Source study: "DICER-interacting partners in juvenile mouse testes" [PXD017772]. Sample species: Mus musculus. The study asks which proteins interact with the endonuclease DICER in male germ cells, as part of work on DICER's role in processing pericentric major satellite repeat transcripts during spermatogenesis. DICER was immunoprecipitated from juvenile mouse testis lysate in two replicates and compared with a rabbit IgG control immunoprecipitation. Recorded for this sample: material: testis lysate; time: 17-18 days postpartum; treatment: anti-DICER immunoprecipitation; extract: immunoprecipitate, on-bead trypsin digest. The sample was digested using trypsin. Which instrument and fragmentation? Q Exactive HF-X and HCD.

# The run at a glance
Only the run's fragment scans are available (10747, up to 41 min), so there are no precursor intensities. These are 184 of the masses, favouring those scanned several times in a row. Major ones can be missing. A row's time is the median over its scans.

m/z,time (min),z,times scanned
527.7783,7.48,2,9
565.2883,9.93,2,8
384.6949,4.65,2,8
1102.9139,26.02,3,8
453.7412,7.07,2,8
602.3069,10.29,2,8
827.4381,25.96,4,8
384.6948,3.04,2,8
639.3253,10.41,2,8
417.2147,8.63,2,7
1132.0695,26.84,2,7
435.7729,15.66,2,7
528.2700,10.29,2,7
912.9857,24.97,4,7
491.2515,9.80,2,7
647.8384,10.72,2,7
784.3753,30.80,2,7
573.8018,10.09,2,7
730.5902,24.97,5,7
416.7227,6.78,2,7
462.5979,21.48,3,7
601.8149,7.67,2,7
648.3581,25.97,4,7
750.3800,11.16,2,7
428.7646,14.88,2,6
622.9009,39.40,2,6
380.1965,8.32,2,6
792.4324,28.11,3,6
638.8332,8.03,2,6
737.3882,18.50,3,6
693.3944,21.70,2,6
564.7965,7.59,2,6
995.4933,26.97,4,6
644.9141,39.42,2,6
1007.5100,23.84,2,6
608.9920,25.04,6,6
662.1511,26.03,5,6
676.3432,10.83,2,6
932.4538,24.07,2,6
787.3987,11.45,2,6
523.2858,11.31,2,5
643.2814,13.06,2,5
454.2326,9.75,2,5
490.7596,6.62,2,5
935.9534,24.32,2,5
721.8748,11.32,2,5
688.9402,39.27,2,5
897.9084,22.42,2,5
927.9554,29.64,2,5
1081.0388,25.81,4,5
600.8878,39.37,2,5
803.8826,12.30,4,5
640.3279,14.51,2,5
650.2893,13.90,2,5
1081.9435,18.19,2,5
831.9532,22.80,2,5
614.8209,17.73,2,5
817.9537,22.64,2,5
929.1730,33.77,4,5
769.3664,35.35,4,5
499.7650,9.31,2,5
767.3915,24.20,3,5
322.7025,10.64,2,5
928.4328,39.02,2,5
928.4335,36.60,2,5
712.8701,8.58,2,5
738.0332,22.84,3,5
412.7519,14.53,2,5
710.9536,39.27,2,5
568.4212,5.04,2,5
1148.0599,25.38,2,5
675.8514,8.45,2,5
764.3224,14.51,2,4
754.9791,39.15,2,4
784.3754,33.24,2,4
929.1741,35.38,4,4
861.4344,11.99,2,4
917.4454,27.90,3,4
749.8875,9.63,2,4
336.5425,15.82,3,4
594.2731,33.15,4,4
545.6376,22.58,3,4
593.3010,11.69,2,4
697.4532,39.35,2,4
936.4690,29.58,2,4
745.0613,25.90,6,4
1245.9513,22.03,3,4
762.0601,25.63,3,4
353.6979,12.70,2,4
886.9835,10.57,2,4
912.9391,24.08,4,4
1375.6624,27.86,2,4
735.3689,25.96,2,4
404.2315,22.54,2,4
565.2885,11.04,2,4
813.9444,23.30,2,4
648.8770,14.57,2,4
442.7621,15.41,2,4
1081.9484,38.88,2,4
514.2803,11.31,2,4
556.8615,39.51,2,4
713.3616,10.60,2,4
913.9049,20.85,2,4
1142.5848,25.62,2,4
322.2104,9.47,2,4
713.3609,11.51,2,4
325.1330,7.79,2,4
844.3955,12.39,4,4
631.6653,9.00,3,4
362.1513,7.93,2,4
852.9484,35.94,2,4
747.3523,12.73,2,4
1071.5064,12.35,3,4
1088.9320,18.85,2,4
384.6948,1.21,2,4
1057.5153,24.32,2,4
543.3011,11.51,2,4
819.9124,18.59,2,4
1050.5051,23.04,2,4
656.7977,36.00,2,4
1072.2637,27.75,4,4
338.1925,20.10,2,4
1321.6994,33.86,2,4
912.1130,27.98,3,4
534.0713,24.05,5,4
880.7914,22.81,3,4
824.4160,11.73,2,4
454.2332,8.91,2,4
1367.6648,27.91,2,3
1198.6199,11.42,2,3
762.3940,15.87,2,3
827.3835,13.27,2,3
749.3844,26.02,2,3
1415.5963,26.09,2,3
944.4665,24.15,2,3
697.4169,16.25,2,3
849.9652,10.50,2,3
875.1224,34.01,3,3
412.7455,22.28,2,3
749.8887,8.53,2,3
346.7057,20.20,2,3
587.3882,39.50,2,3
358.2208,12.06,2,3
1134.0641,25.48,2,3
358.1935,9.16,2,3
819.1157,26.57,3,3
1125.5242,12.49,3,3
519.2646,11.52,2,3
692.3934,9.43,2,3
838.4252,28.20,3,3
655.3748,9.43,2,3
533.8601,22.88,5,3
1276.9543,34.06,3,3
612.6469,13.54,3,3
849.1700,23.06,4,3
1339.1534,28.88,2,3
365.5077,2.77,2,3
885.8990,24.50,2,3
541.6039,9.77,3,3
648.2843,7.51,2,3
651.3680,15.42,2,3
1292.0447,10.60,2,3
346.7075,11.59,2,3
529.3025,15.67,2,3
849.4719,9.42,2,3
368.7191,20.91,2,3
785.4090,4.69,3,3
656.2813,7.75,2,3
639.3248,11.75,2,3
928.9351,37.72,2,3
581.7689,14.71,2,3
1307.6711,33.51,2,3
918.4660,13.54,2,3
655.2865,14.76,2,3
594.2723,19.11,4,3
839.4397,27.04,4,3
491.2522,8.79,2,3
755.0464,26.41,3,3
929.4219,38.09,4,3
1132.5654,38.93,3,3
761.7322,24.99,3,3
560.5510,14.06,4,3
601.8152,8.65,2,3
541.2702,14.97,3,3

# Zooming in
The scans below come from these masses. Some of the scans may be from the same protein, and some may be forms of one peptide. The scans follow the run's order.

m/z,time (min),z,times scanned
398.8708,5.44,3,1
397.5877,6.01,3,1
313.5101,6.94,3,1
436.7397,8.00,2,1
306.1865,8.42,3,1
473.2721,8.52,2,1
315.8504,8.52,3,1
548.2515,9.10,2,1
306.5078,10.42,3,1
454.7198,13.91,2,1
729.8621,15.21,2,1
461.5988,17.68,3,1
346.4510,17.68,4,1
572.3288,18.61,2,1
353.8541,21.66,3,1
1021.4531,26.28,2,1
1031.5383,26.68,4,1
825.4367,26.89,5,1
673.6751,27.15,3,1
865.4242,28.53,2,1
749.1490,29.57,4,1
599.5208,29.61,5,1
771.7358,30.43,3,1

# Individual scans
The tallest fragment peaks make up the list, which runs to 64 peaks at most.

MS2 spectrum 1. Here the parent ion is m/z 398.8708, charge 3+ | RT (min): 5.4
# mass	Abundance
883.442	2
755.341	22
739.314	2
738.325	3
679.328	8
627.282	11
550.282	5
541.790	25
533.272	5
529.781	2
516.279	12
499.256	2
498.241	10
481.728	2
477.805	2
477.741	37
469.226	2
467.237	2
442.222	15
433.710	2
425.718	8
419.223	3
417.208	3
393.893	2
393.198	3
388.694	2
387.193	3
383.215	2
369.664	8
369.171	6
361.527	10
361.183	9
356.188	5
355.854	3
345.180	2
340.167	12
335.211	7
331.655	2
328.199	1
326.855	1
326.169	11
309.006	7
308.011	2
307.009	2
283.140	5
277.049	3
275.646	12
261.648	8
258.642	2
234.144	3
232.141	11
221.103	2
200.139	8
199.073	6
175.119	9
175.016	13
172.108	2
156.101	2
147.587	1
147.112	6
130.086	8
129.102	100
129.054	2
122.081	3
Peak annotations: 129.102: y1-H2O | 442.222: y8-H2O++ | 275.646: b4++ | 340.167: b5++ | 516.279: y5 | 679.328: b5 | 130.086: y1-NH3 | 147.112: y1 | 283.140: internal PGQ | 550.282: b4 | 417.208: b7++ | 387.193: y7++ | 419.223: y4 | 393.198: parent-NH3+++ | 234.144: y2 | 258.642: y5++ | 499.256: y5-NH3 | 388.694: b6++ | 345.180: y3-NH3 | 331.655: b5-NH3++ | 147.587: b2++
Sequences that fit:
- HRQQEPGQSK (99%)

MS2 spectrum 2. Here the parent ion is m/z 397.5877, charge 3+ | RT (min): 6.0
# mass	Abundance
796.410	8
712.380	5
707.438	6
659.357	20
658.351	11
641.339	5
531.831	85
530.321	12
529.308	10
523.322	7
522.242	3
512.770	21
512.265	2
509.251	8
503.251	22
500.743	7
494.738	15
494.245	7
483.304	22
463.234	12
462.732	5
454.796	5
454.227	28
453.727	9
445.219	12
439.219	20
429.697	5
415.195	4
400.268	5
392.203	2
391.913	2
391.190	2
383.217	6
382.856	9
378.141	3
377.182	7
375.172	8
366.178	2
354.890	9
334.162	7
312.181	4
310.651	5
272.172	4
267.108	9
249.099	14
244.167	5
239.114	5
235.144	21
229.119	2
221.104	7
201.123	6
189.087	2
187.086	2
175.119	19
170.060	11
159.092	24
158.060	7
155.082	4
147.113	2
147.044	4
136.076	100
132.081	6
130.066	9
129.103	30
Peak annotations: 531.831: y10++ | 483.304: y9++ | 175.119: y1 | 354.890: y10+++ | 523.322: y10-NH3++ | 707.438: y6-NH3 | 400.268: y3 | 454.796: y8++ | 272.172: y2 | 391.913: parent-NH3+++
Sequences that fit:
- KPGLAPARKPR (99%)

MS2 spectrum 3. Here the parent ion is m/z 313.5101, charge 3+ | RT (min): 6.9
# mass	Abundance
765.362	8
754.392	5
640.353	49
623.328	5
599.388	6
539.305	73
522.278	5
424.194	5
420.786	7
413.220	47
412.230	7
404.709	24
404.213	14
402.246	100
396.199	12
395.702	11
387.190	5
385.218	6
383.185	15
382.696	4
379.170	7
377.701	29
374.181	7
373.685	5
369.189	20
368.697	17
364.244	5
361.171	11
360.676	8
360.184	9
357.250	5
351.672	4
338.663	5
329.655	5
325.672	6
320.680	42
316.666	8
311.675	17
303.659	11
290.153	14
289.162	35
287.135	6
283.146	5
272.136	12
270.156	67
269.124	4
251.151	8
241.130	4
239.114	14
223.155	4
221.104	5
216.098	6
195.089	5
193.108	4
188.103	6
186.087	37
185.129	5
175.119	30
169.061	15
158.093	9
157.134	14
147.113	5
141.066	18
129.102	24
Peak annotations: 402.246: y3 | 539.305: y4 | 270.156: y4++ | 640.353: y5 | 413.220: y7++ | 320.680: y5++ | 186.087: internal AN | 289.162: y2 | 175.119: y1 | 377.701: y6++ | 404.709: y7-NH3++ | 369.189: y6-NH3++ | 368.697: y6-H2O++ | 311.675: y5-H2O++ | 157.134: a2 | 404.213: y7-H2O++ | 239.114: internal TH | 272.136: y2-NH3 | 158.093: y1-NH3 | 251.151: internal HL | 188.103: internal NT-CO | 385.218: y3-NH3 | 287.135: internal ANT | 216.098: internal NT | 754.392: y6 | 185.129: b2 | 221.104: internal TH-H2O | 522.278: y4-NH3 | 424.194: internal ANTH | 623.328: y5-NH3 | 223.155: internal HL-CO | 269.124: internal ANT-H2O
Sequences that fit:
- IANTHLNR (99%)

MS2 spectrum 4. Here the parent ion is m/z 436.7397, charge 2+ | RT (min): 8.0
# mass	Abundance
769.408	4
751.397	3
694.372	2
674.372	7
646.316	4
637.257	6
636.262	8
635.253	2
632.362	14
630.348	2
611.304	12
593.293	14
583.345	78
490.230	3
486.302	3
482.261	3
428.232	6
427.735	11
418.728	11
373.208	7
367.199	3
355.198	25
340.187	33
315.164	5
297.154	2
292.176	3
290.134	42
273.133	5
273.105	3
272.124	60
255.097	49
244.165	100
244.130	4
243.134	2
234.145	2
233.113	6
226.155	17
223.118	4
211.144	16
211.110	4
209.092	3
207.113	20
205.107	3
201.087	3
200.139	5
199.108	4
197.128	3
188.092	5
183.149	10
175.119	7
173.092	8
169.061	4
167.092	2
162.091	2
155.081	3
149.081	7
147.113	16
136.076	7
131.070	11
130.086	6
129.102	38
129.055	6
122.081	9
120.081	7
Peak annotations: 244.165: y2 | 129.102: y1-H2O | 355.198: y3-H2O | 226.155: y2-H2O | 147.113: y1 | 611.304: b5-H2O | 427.735: parent-H2O++ | 373.208: y3 | 130.086: y1-NH3 | 428.232: parent-NH3++ | 315.164: b5++ | 482.261: b4-H2O | 630.348: y5 | 243.134: b2
Sequences that fit:
- EIKEEPK (80%)
- something unlisted (20%)

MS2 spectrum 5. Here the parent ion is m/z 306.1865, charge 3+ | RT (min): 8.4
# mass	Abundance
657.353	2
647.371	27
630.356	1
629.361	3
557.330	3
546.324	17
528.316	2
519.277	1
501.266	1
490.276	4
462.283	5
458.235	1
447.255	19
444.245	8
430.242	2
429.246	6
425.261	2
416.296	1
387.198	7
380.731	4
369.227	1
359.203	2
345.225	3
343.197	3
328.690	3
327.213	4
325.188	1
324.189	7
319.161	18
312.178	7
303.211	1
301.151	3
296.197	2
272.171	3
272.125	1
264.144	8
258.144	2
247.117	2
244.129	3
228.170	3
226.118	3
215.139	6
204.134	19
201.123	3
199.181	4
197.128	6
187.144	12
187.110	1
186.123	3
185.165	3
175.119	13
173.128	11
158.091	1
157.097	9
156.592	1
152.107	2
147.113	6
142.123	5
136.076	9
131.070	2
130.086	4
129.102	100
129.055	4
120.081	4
Peak annotations: 129.102: a2 | 647.371: y6 | 204.134: y2 | 447.255: y4 | 319.161: y3 | 546.324: y5 | 187.144: internal IT-CO | 173.128: internal TV-CO | 157.097: b2 | 444.245: internal TVKD | 324.189: y6++ | 215.139: internal IT | 429.246: y4-H2O | 197.128: internal IT-H2O | 147.113: y1 | 380.731: y7++ | 130.086: y1-NH3 | 244.129: internal KD | 343.197: internal VKD | 228.170: internal VK | 629.361: y6-H2O | 201.123: internal TV | 301.151: y3-H2O | 186.123: y2-H2O | 528.316: y5-H2O | 187.110: y2-NH3
Sequences that fit:
- GVITVKDGK (99%)

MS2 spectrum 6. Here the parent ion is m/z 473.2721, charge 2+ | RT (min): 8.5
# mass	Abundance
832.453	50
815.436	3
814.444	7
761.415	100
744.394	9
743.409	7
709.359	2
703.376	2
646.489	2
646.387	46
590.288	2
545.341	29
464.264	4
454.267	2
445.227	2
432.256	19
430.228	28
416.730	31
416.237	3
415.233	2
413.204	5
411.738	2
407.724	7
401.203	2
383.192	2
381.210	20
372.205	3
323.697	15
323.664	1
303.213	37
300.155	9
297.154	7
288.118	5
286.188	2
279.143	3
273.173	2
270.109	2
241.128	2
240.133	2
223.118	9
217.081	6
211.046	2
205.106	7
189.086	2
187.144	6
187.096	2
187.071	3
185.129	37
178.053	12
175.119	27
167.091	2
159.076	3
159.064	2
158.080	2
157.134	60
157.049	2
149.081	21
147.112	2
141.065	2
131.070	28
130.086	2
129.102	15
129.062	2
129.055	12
Peak annotations: 761.415: y6 | 157.134: a2 | 832.453: y7 | 646.387: y5 | 185.129: b2 | 303.213: y2 | 416.730: y7++ | 545.341: y4 | 175.119: y1 | 381.210: y6++ | 432.256: y3 | 323.697: y5++ | 744.394: y6-NH3 | 300.155: b3 | 407.724: y7-H2O++ | 743.409: y6-H2O | 814.444: y7-H2O | 217.081: internal DT | 288.118: internal ADT | 464.264: parent-H2O++ | 159.076: internal AD-CO | 372.205: y6-H2O++ | 187.071: internal AD | 401.203: b4 | 383.192: b4-H2O | 286.188: y2-NH3 | 273.173: y4++ | 270.109: internal ADT-H2O | 189.086: internal DT-CO | 415.233: y3-NH3
Sequences that fit:
- LADTLEKR (99%)

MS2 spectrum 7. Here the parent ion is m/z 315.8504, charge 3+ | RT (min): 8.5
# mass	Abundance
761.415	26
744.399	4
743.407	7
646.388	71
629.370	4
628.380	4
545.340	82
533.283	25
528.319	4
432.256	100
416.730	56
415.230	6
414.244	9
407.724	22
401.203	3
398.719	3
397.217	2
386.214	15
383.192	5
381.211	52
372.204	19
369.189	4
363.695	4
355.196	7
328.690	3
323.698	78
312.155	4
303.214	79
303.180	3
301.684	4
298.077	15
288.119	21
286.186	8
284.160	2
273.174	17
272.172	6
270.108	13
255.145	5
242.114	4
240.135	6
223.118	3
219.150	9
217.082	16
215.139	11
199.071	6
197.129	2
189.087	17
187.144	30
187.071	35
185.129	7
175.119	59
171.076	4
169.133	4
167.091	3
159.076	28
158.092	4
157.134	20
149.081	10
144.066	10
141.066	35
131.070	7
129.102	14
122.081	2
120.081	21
Same neutral mass as scan 6, in a different charge state and at about the same time. The peaks in common include scan 6's y3, y4, y4++, y5, y5++, y6, y6++ and y7++.
Peak annotations: 432.256: y3 | 545.340: y4 | 303.214: y2 | 323.698: y5++ | 646.388: y5 | 175.119: y1 | 416.730: y7++ | 381.211: y6++ | 187.071: internal AD | 187.144: internal TL-CO | 159.076: internal AD-CO | 761.415: y6 | 407.724: y7-H2O++ | 288.119: internal ADT | 157.134: a2 | 372.204: y6-H2O++ | 273.174: y4++ | 189.087: internal DT-CO | 217.082: internal DT | 386.214: b7++ | 270.108: internal ADT-H2O | 215.139: internal TL | 414.244: y3-H2O | 286.186: y2-NH3 | 185.129: b2 | 743.407: y6-H2O | 415.230: y3-NH3 | 199.071: internal DT-H2O | 383.192: b4-H2O | 628.380: y5-H2O | 158.092: y1-NH3 | 528.319: y4-NH3 | 401.203: b4 | 197.129: internal TL-H2O
Sequences that fit:
- LADTLEKR (99%)

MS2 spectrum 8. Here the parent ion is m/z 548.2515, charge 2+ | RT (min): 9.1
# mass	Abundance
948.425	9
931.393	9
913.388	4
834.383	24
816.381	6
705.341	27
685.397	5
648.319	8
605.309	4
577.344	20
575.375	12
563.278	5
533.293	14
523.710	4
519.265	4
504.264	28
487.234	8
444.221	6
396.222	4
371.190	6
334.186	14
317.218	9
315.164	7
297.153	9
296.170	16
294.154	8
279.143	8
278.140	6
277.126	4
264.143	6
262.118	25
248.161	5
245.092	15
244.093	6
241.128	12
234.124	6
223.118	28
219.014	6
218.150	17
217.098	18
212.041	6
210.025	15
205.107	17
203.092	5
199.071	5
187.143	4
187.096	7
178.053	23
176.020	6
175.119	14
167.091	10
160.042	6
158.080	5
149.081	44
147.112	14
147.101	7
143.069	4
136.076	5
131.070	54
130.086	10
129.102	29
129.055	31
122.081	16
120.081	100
Peak annotations: 120.081: imm. F | 129.102: y1-H2O | 705.341: y7 | 262.118: b2 | 834.383: y8 | 218.150: y2 | 245.092: b2-NH3 | 147.112: y1 | 533.293: y5 | 130.086: y1-NH3 | 317.218: y3 | 948.425: y9 | 648.319: y6 | 234.124: a2
Sequences that fit:
- FNEGDSEVAK (99%)

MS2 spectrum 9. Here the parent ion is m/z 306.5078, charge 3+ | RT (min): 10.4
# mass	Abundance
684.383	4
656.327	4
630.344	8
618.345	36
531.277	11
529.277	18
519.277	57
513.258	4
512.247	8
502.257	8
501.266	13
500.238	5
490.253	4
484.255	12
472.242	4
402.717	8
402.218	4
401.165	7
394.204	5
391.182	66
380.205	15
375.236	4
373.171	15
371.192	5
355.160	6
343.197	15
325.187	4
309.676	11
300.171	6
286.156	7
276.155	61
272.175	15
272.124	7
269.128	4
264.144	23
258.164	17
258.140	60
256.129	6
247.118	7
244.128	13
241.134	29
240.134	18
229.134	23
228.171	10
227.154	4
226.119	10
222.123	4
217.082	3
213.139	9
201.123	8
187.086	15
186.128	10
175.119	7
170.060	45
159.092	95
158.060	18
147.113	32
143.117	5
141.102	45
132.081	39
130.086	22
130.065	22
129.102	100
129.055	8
Peak annotations: 129.102: y1-H2O | 159.092: imm. W | 391.182: y3 | 276.155: y2 | 519.277: y4 | 618.345: y5 | 147.113: y1 | 130.086: y1-NH3 | 529.277: internal WVKD | 272.175: a2 | 373.171: y3-H2O | 343.197: internal VKD | 501.266: y4-H2O | 309.676: y5++ | 402.717: y6++ | 300.171: b2 | 394.204: y6-NH3++ | 472.242: internal VKDE
Sequences that fit:
- LWVKDEK (99%)

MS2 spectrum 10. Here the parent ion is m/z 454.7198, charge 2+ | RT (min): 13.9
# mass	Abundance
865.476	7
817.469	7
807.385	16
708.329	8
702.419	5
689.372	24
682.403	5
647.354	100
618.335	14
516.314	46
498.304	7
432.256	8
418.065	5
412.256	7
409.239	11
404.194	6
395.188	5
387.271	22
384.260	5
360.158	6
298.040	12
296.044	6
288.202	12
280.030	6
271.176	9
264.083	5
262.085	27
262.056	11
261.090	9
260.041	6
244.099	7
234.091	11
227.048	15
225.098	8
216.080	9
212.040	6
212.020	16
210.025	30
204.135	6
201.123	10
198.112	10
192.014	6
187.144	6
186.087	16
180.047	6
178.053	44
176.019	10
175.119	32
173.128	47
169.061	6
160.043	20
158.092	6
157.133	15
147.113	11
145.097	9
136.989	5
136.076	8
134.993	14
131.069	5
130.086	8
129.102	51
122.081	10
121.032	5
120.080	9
Peak annotations: 647.354: y5 | 516.314: y4 | 175.119: y1 | 262.085: b2 | 387.271: y3 | 807.385: y6 | 288.202: y2 | 234.091: a2 | 271.176: y2-NH3 | 498.304: y4-H2O | 360.158: internal MEV | 404.194: y6++ | 158.092: y1-NH3 | 395.188: y6-H2O++
Sequences that fit:
- TC[Carbamidomethyl]MEVLR (99%)

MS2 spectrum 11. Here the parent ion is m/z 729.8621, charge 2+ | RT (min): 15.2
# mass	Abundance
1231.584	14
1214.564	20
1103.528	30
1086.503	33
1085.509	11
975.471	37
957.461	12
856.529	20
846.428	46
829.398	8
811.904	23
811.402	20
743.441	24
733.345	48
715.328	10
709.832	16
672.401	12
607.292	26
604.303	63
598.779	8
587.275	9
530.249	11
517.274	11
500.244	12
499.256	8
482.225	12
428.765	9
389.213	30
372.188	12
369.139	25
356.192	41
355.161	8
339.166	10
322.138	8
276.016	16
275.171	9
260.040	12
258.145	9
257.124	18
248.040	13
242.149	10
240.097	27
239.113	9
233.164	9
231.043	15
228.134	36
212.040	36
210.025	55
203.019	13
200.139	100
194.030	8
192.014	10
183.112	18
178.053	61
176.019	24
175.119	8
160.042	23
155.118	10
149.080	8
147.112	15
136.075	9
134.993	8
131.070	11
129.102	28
Peak annotations: 200.139: a2 | 604.303: y5 | 733.345: y6 | 846.428: y7 | 356.192: b3 | 975.471: y8 | 228.134: b2 | 1086.503: y9-NH3 | 1103.528: y9 | 389.213: y3 | 129.102: y1-H2O | 607.292: y10-H2O++ | 1214.564: y10-NH3 | 257.124: internal QQ | 147.112: y1 | 1231.584: y10 | 957.461: y8-H2O | 500.244: y4-NH3 | 372.188: y3-NH3 | 1085.509: y9-H2O | 517.274: y4 | 242.149: internal LQ | 339.166: b3-NH3 | 715.328: y6-H2O | 258.145: y2-NH3 | 587.275: y5-NH3 | 275.171: y2 | 829.398: y7-NH3
Sequences that fit:
- NLQQELESQNQK (99%)

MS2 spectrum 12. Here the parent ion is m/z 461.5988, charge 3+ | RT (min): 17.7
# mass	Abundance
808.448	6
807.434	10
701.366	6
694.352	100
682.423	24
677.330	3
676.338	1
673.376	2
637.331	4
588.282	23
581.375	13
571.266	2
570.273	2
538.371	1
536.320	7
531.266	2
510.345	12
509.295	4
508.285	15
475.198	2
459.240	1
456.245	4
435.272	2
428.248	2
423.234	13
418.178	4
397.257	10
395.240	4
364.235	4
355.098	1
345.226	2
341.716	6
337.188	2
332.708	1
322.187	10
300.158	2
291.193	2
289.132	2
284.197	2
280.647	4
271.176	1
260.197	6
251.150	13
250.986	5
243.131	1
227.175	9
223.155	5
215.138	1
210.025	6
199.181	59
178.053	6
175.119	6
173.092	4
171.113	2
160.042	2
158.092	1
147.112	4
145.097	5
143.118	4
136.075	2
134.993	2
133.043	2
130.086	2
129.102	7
Peak annotations: 682.423: y6 | 588.282: b5 | 581.375: y5 | 423.234: internal TALH | 510.345: y4 | 397.257: y3 | 322.187: internal ALH | 129.102: y1-H2O | 341.716: y6++ | 701.366: b6 | 260.197: y2 | 147.112: y1 | 418.178: b3 | 364.235: internal LHI | 570.273: b5-H2O | 435.272: internal ALHI | 289.132: b2 | 428.248: internal KELG | 531.266: b4 | 571.266: b5-NH3 | 130.086: y1-NH3 | 133.043: a1 | 300.158: internal ELG | 291.193: y5++ | 332.708: y6-H2O++
Sequences that fit:
- C[Carbamidomethyl]KELGITALHIK (99%)
Likely co-fragmented peptide: LIGEYGLR, 2+, precursor 460.76. Ions: 175.119: y1 | 227.175: b2 | 284.197: b3 | 345.226: y3 | 508.285: y4 | 637.331: y5 | 694.352: y6 | 807.434: y7

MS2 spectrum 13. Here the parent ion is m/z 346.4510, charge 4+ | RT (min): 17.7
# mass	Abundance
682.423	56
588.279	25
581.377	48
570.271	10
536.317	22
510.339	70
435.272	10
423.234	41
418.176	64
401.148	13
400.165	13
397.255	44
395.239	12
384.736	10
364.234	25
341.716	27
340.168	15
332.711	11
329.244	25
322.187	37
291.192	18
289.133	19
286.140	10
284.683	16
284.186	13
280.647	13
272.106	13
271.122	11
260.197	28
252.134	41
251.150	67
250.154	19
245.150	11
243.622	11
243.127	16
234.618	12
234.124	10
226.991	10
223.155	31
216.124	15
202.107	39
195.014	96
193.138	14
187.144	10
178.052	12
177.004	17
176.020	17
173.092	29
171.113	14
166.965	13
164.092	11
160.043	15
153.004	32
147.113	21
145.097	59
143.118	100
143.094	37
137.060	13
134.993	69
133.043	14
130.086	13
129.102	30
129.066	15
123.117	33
Same neutral mass as scan 12, at another charge and at about the same time. The peaks in common include that scan's y1, y2, y3, y4, y5, y5++, y6 and y6++.
Peak annotations: 510.339: y4 | 418.176: b3 | 682.423: y6 | 581.377: y5 | 397.255: y3 | 423.234: internal TALH | 322.187: internal ALH | 129.102: y1-H2O | 260.197: y2 | 341.716: y6++ | 364.234: internal LHI | 588.279: b5 | 147.113: y1 | 289.133: b2 | 291.192: y5++ | 133.043: a1 | 130.086: y1-NH3 | 272.106: b2-NH3 | 400.165: b3-H2O | 401.148: b3-NH3 | 332.711: y6-H2O++ | 271.122: b2-H2O | 435.272: internal ALHI | 570.271: b5-H2O
Sequences that fit:
- C[Carbamidomethyl]KELGITALHIK (99%)

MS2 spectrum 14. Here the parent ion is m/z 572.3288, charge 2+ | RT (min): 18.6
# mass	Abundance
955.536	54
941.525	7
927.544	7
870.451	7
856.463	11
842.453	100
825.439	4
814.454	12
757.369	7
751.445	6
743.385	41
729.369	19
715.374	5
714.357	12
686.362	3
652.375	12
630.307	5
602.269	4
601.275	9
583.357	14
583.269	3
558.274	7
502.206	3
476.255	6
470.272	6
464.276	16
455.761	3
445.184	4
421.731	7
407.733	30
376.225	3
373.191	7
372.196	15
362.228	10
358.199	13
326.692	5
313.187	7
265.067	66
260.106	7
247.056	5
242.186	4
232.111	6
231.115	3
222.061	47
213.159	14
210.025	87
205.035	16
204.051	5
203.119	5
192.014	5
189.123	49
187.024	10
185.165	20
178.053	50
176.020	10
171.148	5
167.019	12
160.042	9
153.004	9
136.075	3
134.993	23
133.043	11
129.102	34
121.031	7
Peak annotations: 842.453: b9 | 955.536: b10 | 189.123: y2 | 743.385: b8 | 372.196: b8++ | 583.357: b7 | 814.454: a9 | 133.043: imm. C(cam) | 373.191: internal C[Carbamidomethyl]VL | 421.731: b9++ | 927.544: a10 | 242.186: b2
Sequences that fit:
- IKGVGGAC[Carbamidomethyl]VLVA (90%)

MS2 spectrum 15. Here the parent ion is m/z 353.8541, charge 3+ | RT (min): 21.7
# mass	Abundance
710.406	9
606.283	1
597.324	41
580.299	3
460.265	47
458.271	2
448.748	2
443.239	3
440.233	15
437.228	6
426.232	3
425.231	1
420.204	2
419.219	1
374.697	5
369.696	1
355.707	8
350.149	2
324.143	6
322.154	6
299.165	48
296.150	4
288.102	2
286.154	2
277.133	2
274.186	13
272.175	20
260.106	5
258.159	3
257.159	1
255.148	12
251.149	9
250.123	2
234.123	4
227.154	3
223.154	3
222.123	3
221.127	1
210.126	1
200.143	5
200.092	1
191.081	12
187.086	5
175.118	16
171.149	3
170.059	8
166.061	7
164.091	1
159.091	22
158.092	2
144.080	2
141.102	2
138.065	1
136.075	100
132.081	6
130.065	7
Peak annotations: 136.075: imm. Y | 299.165: y4++ | 460.265: y3 | 597.324: y4 | 159.091: imm. W | 175.118: y1 | 440.233: y6-NH3++ | 274.186: y2 | 251.149: internal LH | 710.406: y5 | 355.707: y5++ | 437.228: internal WLH | 322.154: a2 | 324.143: internal HW | 296.150: internal HW-CO | 222.123: y3-NH3++ | 258.159: internal WV-CO | 580.299: y4-NH3 | 223.154: internal LH-CO | 443.239: y3-NH3 | 350.149: b2 | 448.748: y6++ | 158.092: y1-NH3 | 286.154: internal WV | 257.159: y2-NH3
Sequences that fit:
- YWLHWVR (50%)
- YWIHWVR (50%)

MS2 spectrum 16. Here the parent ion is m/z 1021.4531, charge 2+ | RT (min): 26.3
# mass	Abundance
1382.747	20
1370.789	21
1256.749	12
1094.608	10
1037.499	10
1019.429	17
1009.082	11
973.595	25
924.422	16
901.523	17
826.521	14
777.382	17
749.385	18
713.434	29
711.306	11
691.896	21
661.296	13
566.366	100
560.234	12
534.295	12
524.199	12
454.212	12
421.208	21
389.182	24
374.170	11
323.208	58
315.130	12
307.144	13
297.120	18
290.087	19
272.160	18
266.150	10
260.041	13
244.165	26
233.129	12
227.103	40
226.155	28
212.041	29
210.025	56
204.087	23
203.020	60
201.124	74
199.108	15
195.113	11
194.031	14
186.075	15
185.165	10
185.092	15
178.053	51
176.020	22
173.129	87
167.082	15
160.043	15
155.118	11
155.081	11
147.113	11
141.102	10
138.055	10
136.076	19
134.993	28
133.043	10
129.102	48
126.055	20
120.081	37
Peak annotations: 129.102: y1-H2O | 120.081: imm. F | 297.120: b3-H2O | 924.422: y7 | 307.144: y2 | 315.130: b3 | 524.199: b5-NH3 | 454.212: y3 | 711.306: y5 | 147.113: y1 | 1037.499: y8 | 133.043: imm. C(cam)
Sequences that fit:
- QADPEFADMINVQEFC[Carbamidomethyl]K (90%)

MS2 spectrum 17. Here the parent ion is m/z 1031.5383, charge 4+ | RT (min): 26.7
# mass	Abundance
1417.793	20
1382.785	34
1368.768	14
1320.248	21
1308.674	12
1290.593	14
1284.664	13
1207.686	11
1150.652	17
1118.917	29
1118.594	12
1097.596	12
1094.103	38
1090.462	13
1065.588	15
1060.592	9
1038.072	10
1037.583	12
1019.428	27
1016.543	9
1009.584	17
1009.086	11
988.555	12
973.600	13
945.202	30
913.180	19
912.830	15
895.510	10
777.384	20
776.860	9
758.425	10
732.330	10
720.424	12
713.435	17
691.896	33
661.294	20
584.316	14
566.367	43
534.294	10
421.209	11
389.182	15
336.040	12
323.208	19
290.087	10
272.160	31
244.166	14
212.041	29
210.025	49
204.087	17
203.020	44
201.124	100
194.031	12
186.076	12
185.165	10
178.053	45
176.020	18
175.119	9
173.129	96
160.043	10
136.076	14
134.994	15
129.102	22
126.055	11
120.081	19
Peak annotations: 201.124: b2 | 173.129: a2 | 1094.103: y20++ | 1382.785: y12 | 691.896: y12++ | 272.160: b3 | 945.202: y26+++ | 1320.248: y24++ | 661.294: internal PSTC[Carbamidomethyl]SK | 323.208: internal PPK | 120.081: imm. F | 1150.652: y21++ | 912.830: y25+++ | 1065.588: y19++ | 1368.768: y25++ | 1290.593: b12 | 244.166: a3 | 1284.664: y35+++ | 988.555: y17++ | 421.209: internal PPPE | 534.294: internal PPPEL | 895.510: y15++ | 175.119: y1 | 1060.592: y9
Sequences that fit:
- TVAPSTC[Carbamidomethyl]SKPTC[Carbamidomethyl]PPPELLGGPSVFIFPPKPKDTLMISR (90%)

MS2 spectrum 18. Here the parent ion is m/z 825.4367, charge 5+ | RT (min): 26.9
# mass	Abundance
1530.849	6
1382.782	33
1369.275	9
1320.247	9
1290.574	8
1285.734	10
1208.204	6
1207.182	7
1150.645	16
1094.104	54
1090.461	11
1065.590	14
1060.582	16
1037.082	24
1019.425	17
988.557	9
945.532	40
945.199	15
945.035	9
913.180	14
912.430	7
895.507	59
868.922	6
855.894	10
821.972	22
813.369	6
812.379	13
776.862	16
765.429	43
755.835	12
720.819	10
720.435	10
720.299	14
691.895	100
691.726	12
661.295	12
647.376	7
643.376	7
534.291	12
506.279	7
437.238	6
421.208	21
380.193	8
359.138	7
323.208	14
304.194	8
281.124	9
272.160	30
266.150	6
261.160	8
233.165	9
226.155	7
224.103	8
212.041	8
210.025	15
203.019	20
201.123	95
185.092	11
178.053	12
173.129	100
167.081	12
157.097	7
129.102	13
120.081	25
Same neutral mass as scan 17, in a different charge state and at about the same time. Recurring here: that scan's y12++, y15++, y17++, y19++, y20++, y21++, y24++ and y26+++.
Peak annotations: 173.129: a2 | 691.895: y12++ | 201.123: b2 | 895.507: y15++ | 1094.104: y20++ | 765.429: y13++ | 945.532: y26+++ 13C | 1382.782: y12 | 272.160: b3 | 120.081: imm. F | 1037.082: y18++ | 821.972: y14++ | 421.208: internal PPPE | 1150.645: y21++ | 1060.582: y9 | 945.199: y26+++ | 1065.590: y19++ | 323.208: internal PPK | 167.081: internal PS-H2O | 691.726: y18+++ | 661.295: internal PSTC[Carbamidomethyl]SK | 534.291: internal PPPEL | 185.092: internal PS | 1285.734: y11 | 855.894: b16++ | 945.035: y16++ | 1320.247: y24++ | 233.165: internal FI-CO | 988.557: y17++ | 261.160: internal FI | 1290.574: b12 | 359.138: internal PTC[Carbamidomethyl] | 226.155: internal KP | 157.097: internal PS-CO | 912.430: b17++ | 643.376: y11++ | 647.376: internal PPPELL | 1207.182: y22++ | 506.279: y4 | 437.238: internal PPEL
Sequences that fit:
- TVAPSTC[Carbamidomethyl]SKPTC[Carbamidomethyl]PPPELLGGPSVFIFPPKPKDTLMISR (90%)

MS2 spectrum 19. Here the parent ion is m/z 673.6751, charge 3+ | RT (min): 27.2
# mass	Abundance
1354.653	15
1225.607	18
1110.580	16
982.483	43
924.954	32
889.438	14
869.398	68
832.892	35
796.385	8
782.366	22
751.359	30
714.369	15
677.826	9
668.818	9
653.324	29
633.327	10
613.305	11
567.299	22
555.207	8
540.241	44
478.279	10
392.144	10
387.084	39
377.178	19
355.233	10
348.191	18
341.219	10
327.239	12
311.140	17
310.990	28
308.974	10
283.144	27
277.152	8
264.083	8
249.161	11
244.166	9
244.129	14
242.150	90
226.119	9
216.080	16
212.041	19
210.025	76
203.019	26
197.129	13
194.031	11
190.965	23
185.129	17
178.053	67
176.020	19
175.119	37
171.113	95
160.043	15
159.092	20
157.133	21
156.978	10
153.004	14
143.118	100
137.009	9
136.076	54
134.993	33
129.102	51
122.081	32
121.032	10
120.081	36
Peak annotations: 143.118: a2 | 171.113: b2 | 242.150: b3 | 869.398: y7 | 136.076: imm. Y | 540.241: y4 | 982.483: y8 | 175.119: y1 | 120.081: imm. F | 832.892: y13++ | 924.954: y15++ | 751.359: y12++ | 653.324: y5 | 283.144: internal YF-CO | 782.366: y6 | 567.299: b10-NH3++ | 157.133: internal AL-CO | 377.178: y3 | 348.191: internal ALY | 1225.607: y10 | 311.140: internal YF | 185.129: internal AL | 1110.580: y9 | 1354.653: y11 | 244.129: internal DK | 889.438: y14++ | 327.239: a4 | 613.305: y10++ | 355.233: b4 | 392.144: internal FED | 668.818: y11-H2O++ | 677.826: y11++ | 555.207: internal YFED
Sequences that fit:
- AVALYFEDKLSEIYSDR (99%)

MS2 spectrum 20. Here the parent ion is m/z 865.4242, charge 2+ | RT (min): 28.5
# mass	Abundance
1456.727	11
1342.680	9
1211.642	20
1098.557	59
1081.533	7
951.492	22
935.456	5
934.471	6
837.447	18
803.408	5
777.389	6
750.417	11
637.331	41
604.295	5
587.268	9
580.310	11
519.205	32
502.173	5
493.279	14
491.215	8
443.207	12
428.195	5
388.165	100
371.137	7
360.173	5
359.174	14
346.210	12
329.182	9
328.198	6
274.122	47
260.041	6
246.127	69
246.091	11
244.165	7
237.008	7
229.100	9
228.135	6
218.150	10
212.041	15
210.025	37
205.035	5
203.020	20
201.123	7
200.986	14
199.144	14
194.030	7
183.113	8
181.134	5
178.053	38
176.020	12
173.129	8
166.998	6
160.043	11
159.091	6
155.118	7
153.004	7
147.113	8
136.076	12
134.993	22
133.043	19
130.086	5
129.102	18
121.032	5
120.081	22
Peak annotations: 388.165: b3 | 246.127: a2 | 1098.557: y10 | 274.122: b2 | 637.331: y6 | 519.205: b4 | 120.081: imm. F | 951.492: y9 | 1211.642: y11 | 133.043: a1 | 129.102: y1-H2O | 837.447: y8 | 493.279: y4 | 359.174: internal LNM | 346.210: y3 | 750.417: y7 | 246.091: internal NM | 1456.727: y13 | 580.310: y5 | 218.150: y2 | 1342.680: y12 | 329.182: y3-NH3 | 491.215: a4 | 147.113: y1 | 371.137: b3-NH3 | 201.123: y2-NH3 | 1081.533: y10-NH3 | 328.198: y3-H2O | 934.471: y9-NH3 | 228.135: internal LN | 130.086: y1-NH3 | 360.173: a3
Sequences that fit:
- C[Carbamidomethyl]LNMIFNSIGSFQAK (99%)

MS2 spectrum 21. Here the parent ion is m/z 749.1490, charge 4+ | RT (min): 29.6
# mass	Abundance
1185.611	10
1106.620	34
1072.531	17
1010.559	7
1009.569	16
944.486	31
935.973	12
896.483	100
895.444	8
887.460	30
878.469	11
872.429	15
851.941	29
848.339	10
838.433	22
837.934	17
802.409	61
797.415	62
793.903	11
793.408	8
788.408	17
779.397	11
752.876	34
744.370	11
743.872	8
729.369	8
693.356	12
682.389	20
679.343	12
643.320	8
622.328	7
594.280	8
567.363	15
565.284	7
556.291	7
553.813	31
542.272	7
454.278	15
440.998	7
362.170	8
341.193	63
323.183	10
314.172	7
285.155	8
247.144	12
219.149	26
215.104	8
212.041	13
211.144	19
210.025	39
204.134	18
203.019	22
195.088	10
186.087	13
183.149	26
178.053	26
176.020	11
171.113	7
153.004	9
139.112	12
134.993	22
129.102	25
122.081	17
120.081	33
Peak annotations: 896.483: y8 | 341.193: y3 | 797.415: y7 | 802.409: b14++ | 752.876: b13++ | 1106.620: y10 | 120.081: imm. F | 944.486: b17++ | 553.813: y10++ | 887.460: b16++ | 851.941: b15++ | 219.149: a2 | 183.149: internal PL-CO | 129.102: y1-H2O | 682.389: y6 | 211.144: internal PL | 204.134: y2 | 1009.569: y9 | 454.278: y4 | 872.429: b8 | 567.363: y5 | 186.087: internal AN | 247.144: b2 | 935.973: b17-NH3++ | 878.469: y8-H2O | 744.370: b7 | 779.397: y7-H2O | 793.903: b14-NH3++ | 195.088: internal HG | 323.183: y3-H2O | 215.104: internal DV | 362.170: internal FDV | 793.408: b14-H2O++ | 643.320: b6 | 285.155: internal VAN | 743.872: b13-H2O++ | 565.284: b10++ | 542.272: b5 | 171.113: internal VA | 314.172: internal DVV
Sequences that fit:
- VFGTHTTQKELFDVVANPLVDDLIHGK (99%)

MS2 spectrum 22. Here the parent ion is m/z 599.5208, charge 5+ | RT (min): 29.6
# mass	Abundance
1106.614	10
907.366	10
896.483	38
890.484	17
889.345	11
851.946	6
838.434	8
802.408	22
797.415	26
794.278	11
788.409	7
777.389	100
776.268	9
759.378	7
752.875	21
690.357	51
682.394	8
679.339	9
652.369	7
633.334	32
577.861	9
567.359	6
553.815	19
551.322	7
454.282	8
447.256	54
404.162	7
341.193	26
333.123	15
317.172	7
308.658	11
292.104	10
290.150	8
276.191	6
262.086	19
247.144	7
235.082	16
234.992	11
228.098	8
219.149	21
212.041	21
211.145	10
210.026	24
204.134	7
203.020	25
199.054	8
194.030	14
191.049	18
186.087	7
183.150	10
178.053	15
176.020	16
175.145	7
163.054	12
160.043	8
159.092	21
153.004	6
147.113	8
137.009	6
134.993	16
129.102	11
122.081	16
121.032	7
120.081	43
The same neutral mass as scan 21, at another charge and at about the same time. Recurring here: scan 21's y2, y3, y5, y6, y7, y8, y10 and y10++.
Peak annotations: 120.081: imm. F | 896.483: y8 | 797.415: y7 | 341.193: y3 | 802.408: b14++ | 219.149: a2 | 752.875: b13++ | 553.815: y10++ | 129.102: y1-H2O | 1106.614: y10 | 682.394: y6 | 147.113: y1 | 204.134: y2 | 247.144: b2 | 567.359: y5 | 851.946: b15++
Sequences that fit:
- VFGTHTTQKELFDVVANPLVDDLIHGK (99%)

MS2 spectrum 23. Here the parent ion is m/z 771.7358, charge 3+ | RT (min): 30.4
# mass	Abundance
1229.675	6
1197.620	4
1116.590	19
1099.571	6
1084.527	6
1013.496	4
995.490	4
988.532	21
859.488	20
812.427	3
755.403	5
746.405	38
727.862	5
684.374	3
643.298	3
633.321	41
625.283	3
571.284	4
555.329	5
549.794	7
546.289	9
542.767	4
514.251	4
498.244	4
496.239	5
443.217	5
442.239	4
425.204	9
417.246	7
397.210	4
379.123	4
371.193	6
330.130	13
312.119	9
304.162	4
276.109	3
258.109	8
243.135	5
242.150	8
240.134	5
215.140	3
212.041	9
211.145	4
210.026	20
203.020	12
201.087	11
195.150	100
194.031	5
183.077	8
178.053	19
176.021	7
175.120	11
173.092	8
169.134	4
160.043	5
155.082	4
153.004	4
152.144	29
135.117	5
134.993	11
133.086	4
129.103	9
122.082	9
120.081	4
Peak annotations: 633.321: y5 | 746.405: y6 | 988.532: y8 | 859.488: y7 | 1116.590: y9 | 330.130: b3 | 201.087: b2 | 175.120: y1 | 425.204: b4-H2O | 546.289: y4 | 312.119: b3-H2O | 258.109: internal QE | 183.077: b2-H2O | 242.150: internal LQ | 173.092: a2 | 417.246: y3 | 549.794: y9-H2O++ | 1084.527: b10 | 1229.675: y10 | 371.193: internal LQE | 1099.571: y9-NH3 | 243.135: internal EL | 443.217: b4 | 727.862: b13++ | 496.239: b5-H2O | 498.244: b9-H2O++ | 542.767: b10++ | 1197.620: b11 | 514.251: b5 | 304.162: y2 | 1013.496: b9 | 442.239: internal KNQA | 215.140: internal EL-CO | 643.298: b6 | 625.283: b6-H2O
Sequences that fit:
- EAELAEKNQALQELISELER (99%)

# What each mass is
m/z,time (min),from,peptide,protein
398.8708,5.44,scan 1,HRQQEPGQSK,Kif23
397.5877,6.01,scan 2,KPGLAPARKPR,H1-6
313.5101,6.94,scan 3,IANTHLNR,Kif23
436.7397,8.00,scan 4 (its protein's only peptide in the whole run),EIKEEPK (uncertain),"Tcerg1, if the peptide is right (rests on one peptide)"
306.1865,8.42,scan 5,GVITVKDGK,Hspd1
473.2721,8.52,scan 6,LADTLEKR,Kif23
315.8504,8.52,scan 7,LADTLEKR,Kif23
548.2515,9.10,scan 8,FNEGDSEVAK,a variant or close relative of Trim33
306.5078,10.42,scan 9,LWVKDEK,Kif23
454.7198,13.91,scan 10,TC[Carbamidomethyl]MEVLR,Kif23
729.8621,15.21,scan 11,NLQQELESQNQK,Kif23
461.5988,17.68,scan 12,C[Carbamidomethyl]KELGITALHIK,Rps14
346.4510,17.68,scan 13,C[Carbamidomethyl]KELGITALHIK,Rps14
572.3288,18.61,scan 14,IKGVGGAC[Carbamidomethyl]VLVA,Rpl27a
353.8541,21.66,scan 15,YWLHWVR (I or L uncertain),Wgn-scFv
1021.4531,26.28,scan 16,QADPEFADMINVQEFC[Carbamidomethyl]K,Kif23
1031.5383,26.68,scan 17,TVAPSTC[Carbamidomethyl]SKPTC[Carbamidomethyl]PPPELLGGPSVFIFPPKPKDTLMISR,-
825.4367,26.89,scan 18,TVAPSTC[Carbamidomethyl]SKPTC[Carbamidomethyl]PPPELLGGPSVFIFPPKPKDTLMISR,-
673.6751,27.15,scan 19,AVALYFEDKLSEIYSDR,Trim33
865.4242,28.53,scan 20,C[Carbamidomethyl]LNMIFNSIGSFQAK,Kif23
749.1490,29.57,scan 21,VFGTHTTQKELFDVVANPLVDDLIHGK,Kif23
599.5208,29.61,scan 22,VFGTHTTQKELFDVVANPLVDDLIHGK,Kif23
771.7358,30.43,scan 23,EAELAEKNQALQELISELER,Trim21

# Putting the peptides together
- Scans 1, 3, 6, 7, 9, 10, 11, 16, 20, 21 and 22: 9 peptides of Kinesin-like protein KIF23 (Kif23, E9Q5G3). These scans cover residues 78-104, 135-149, 190-206, 289-296, 369-375, 498-505, 589-600, 645-651 and 749-758 of its 953 residues.
- Scans 8 and 19: 2 peptides of E3 ubiquitin-protein ligase TRIM33 (Trim33, Q99PP7) or of its close relatives.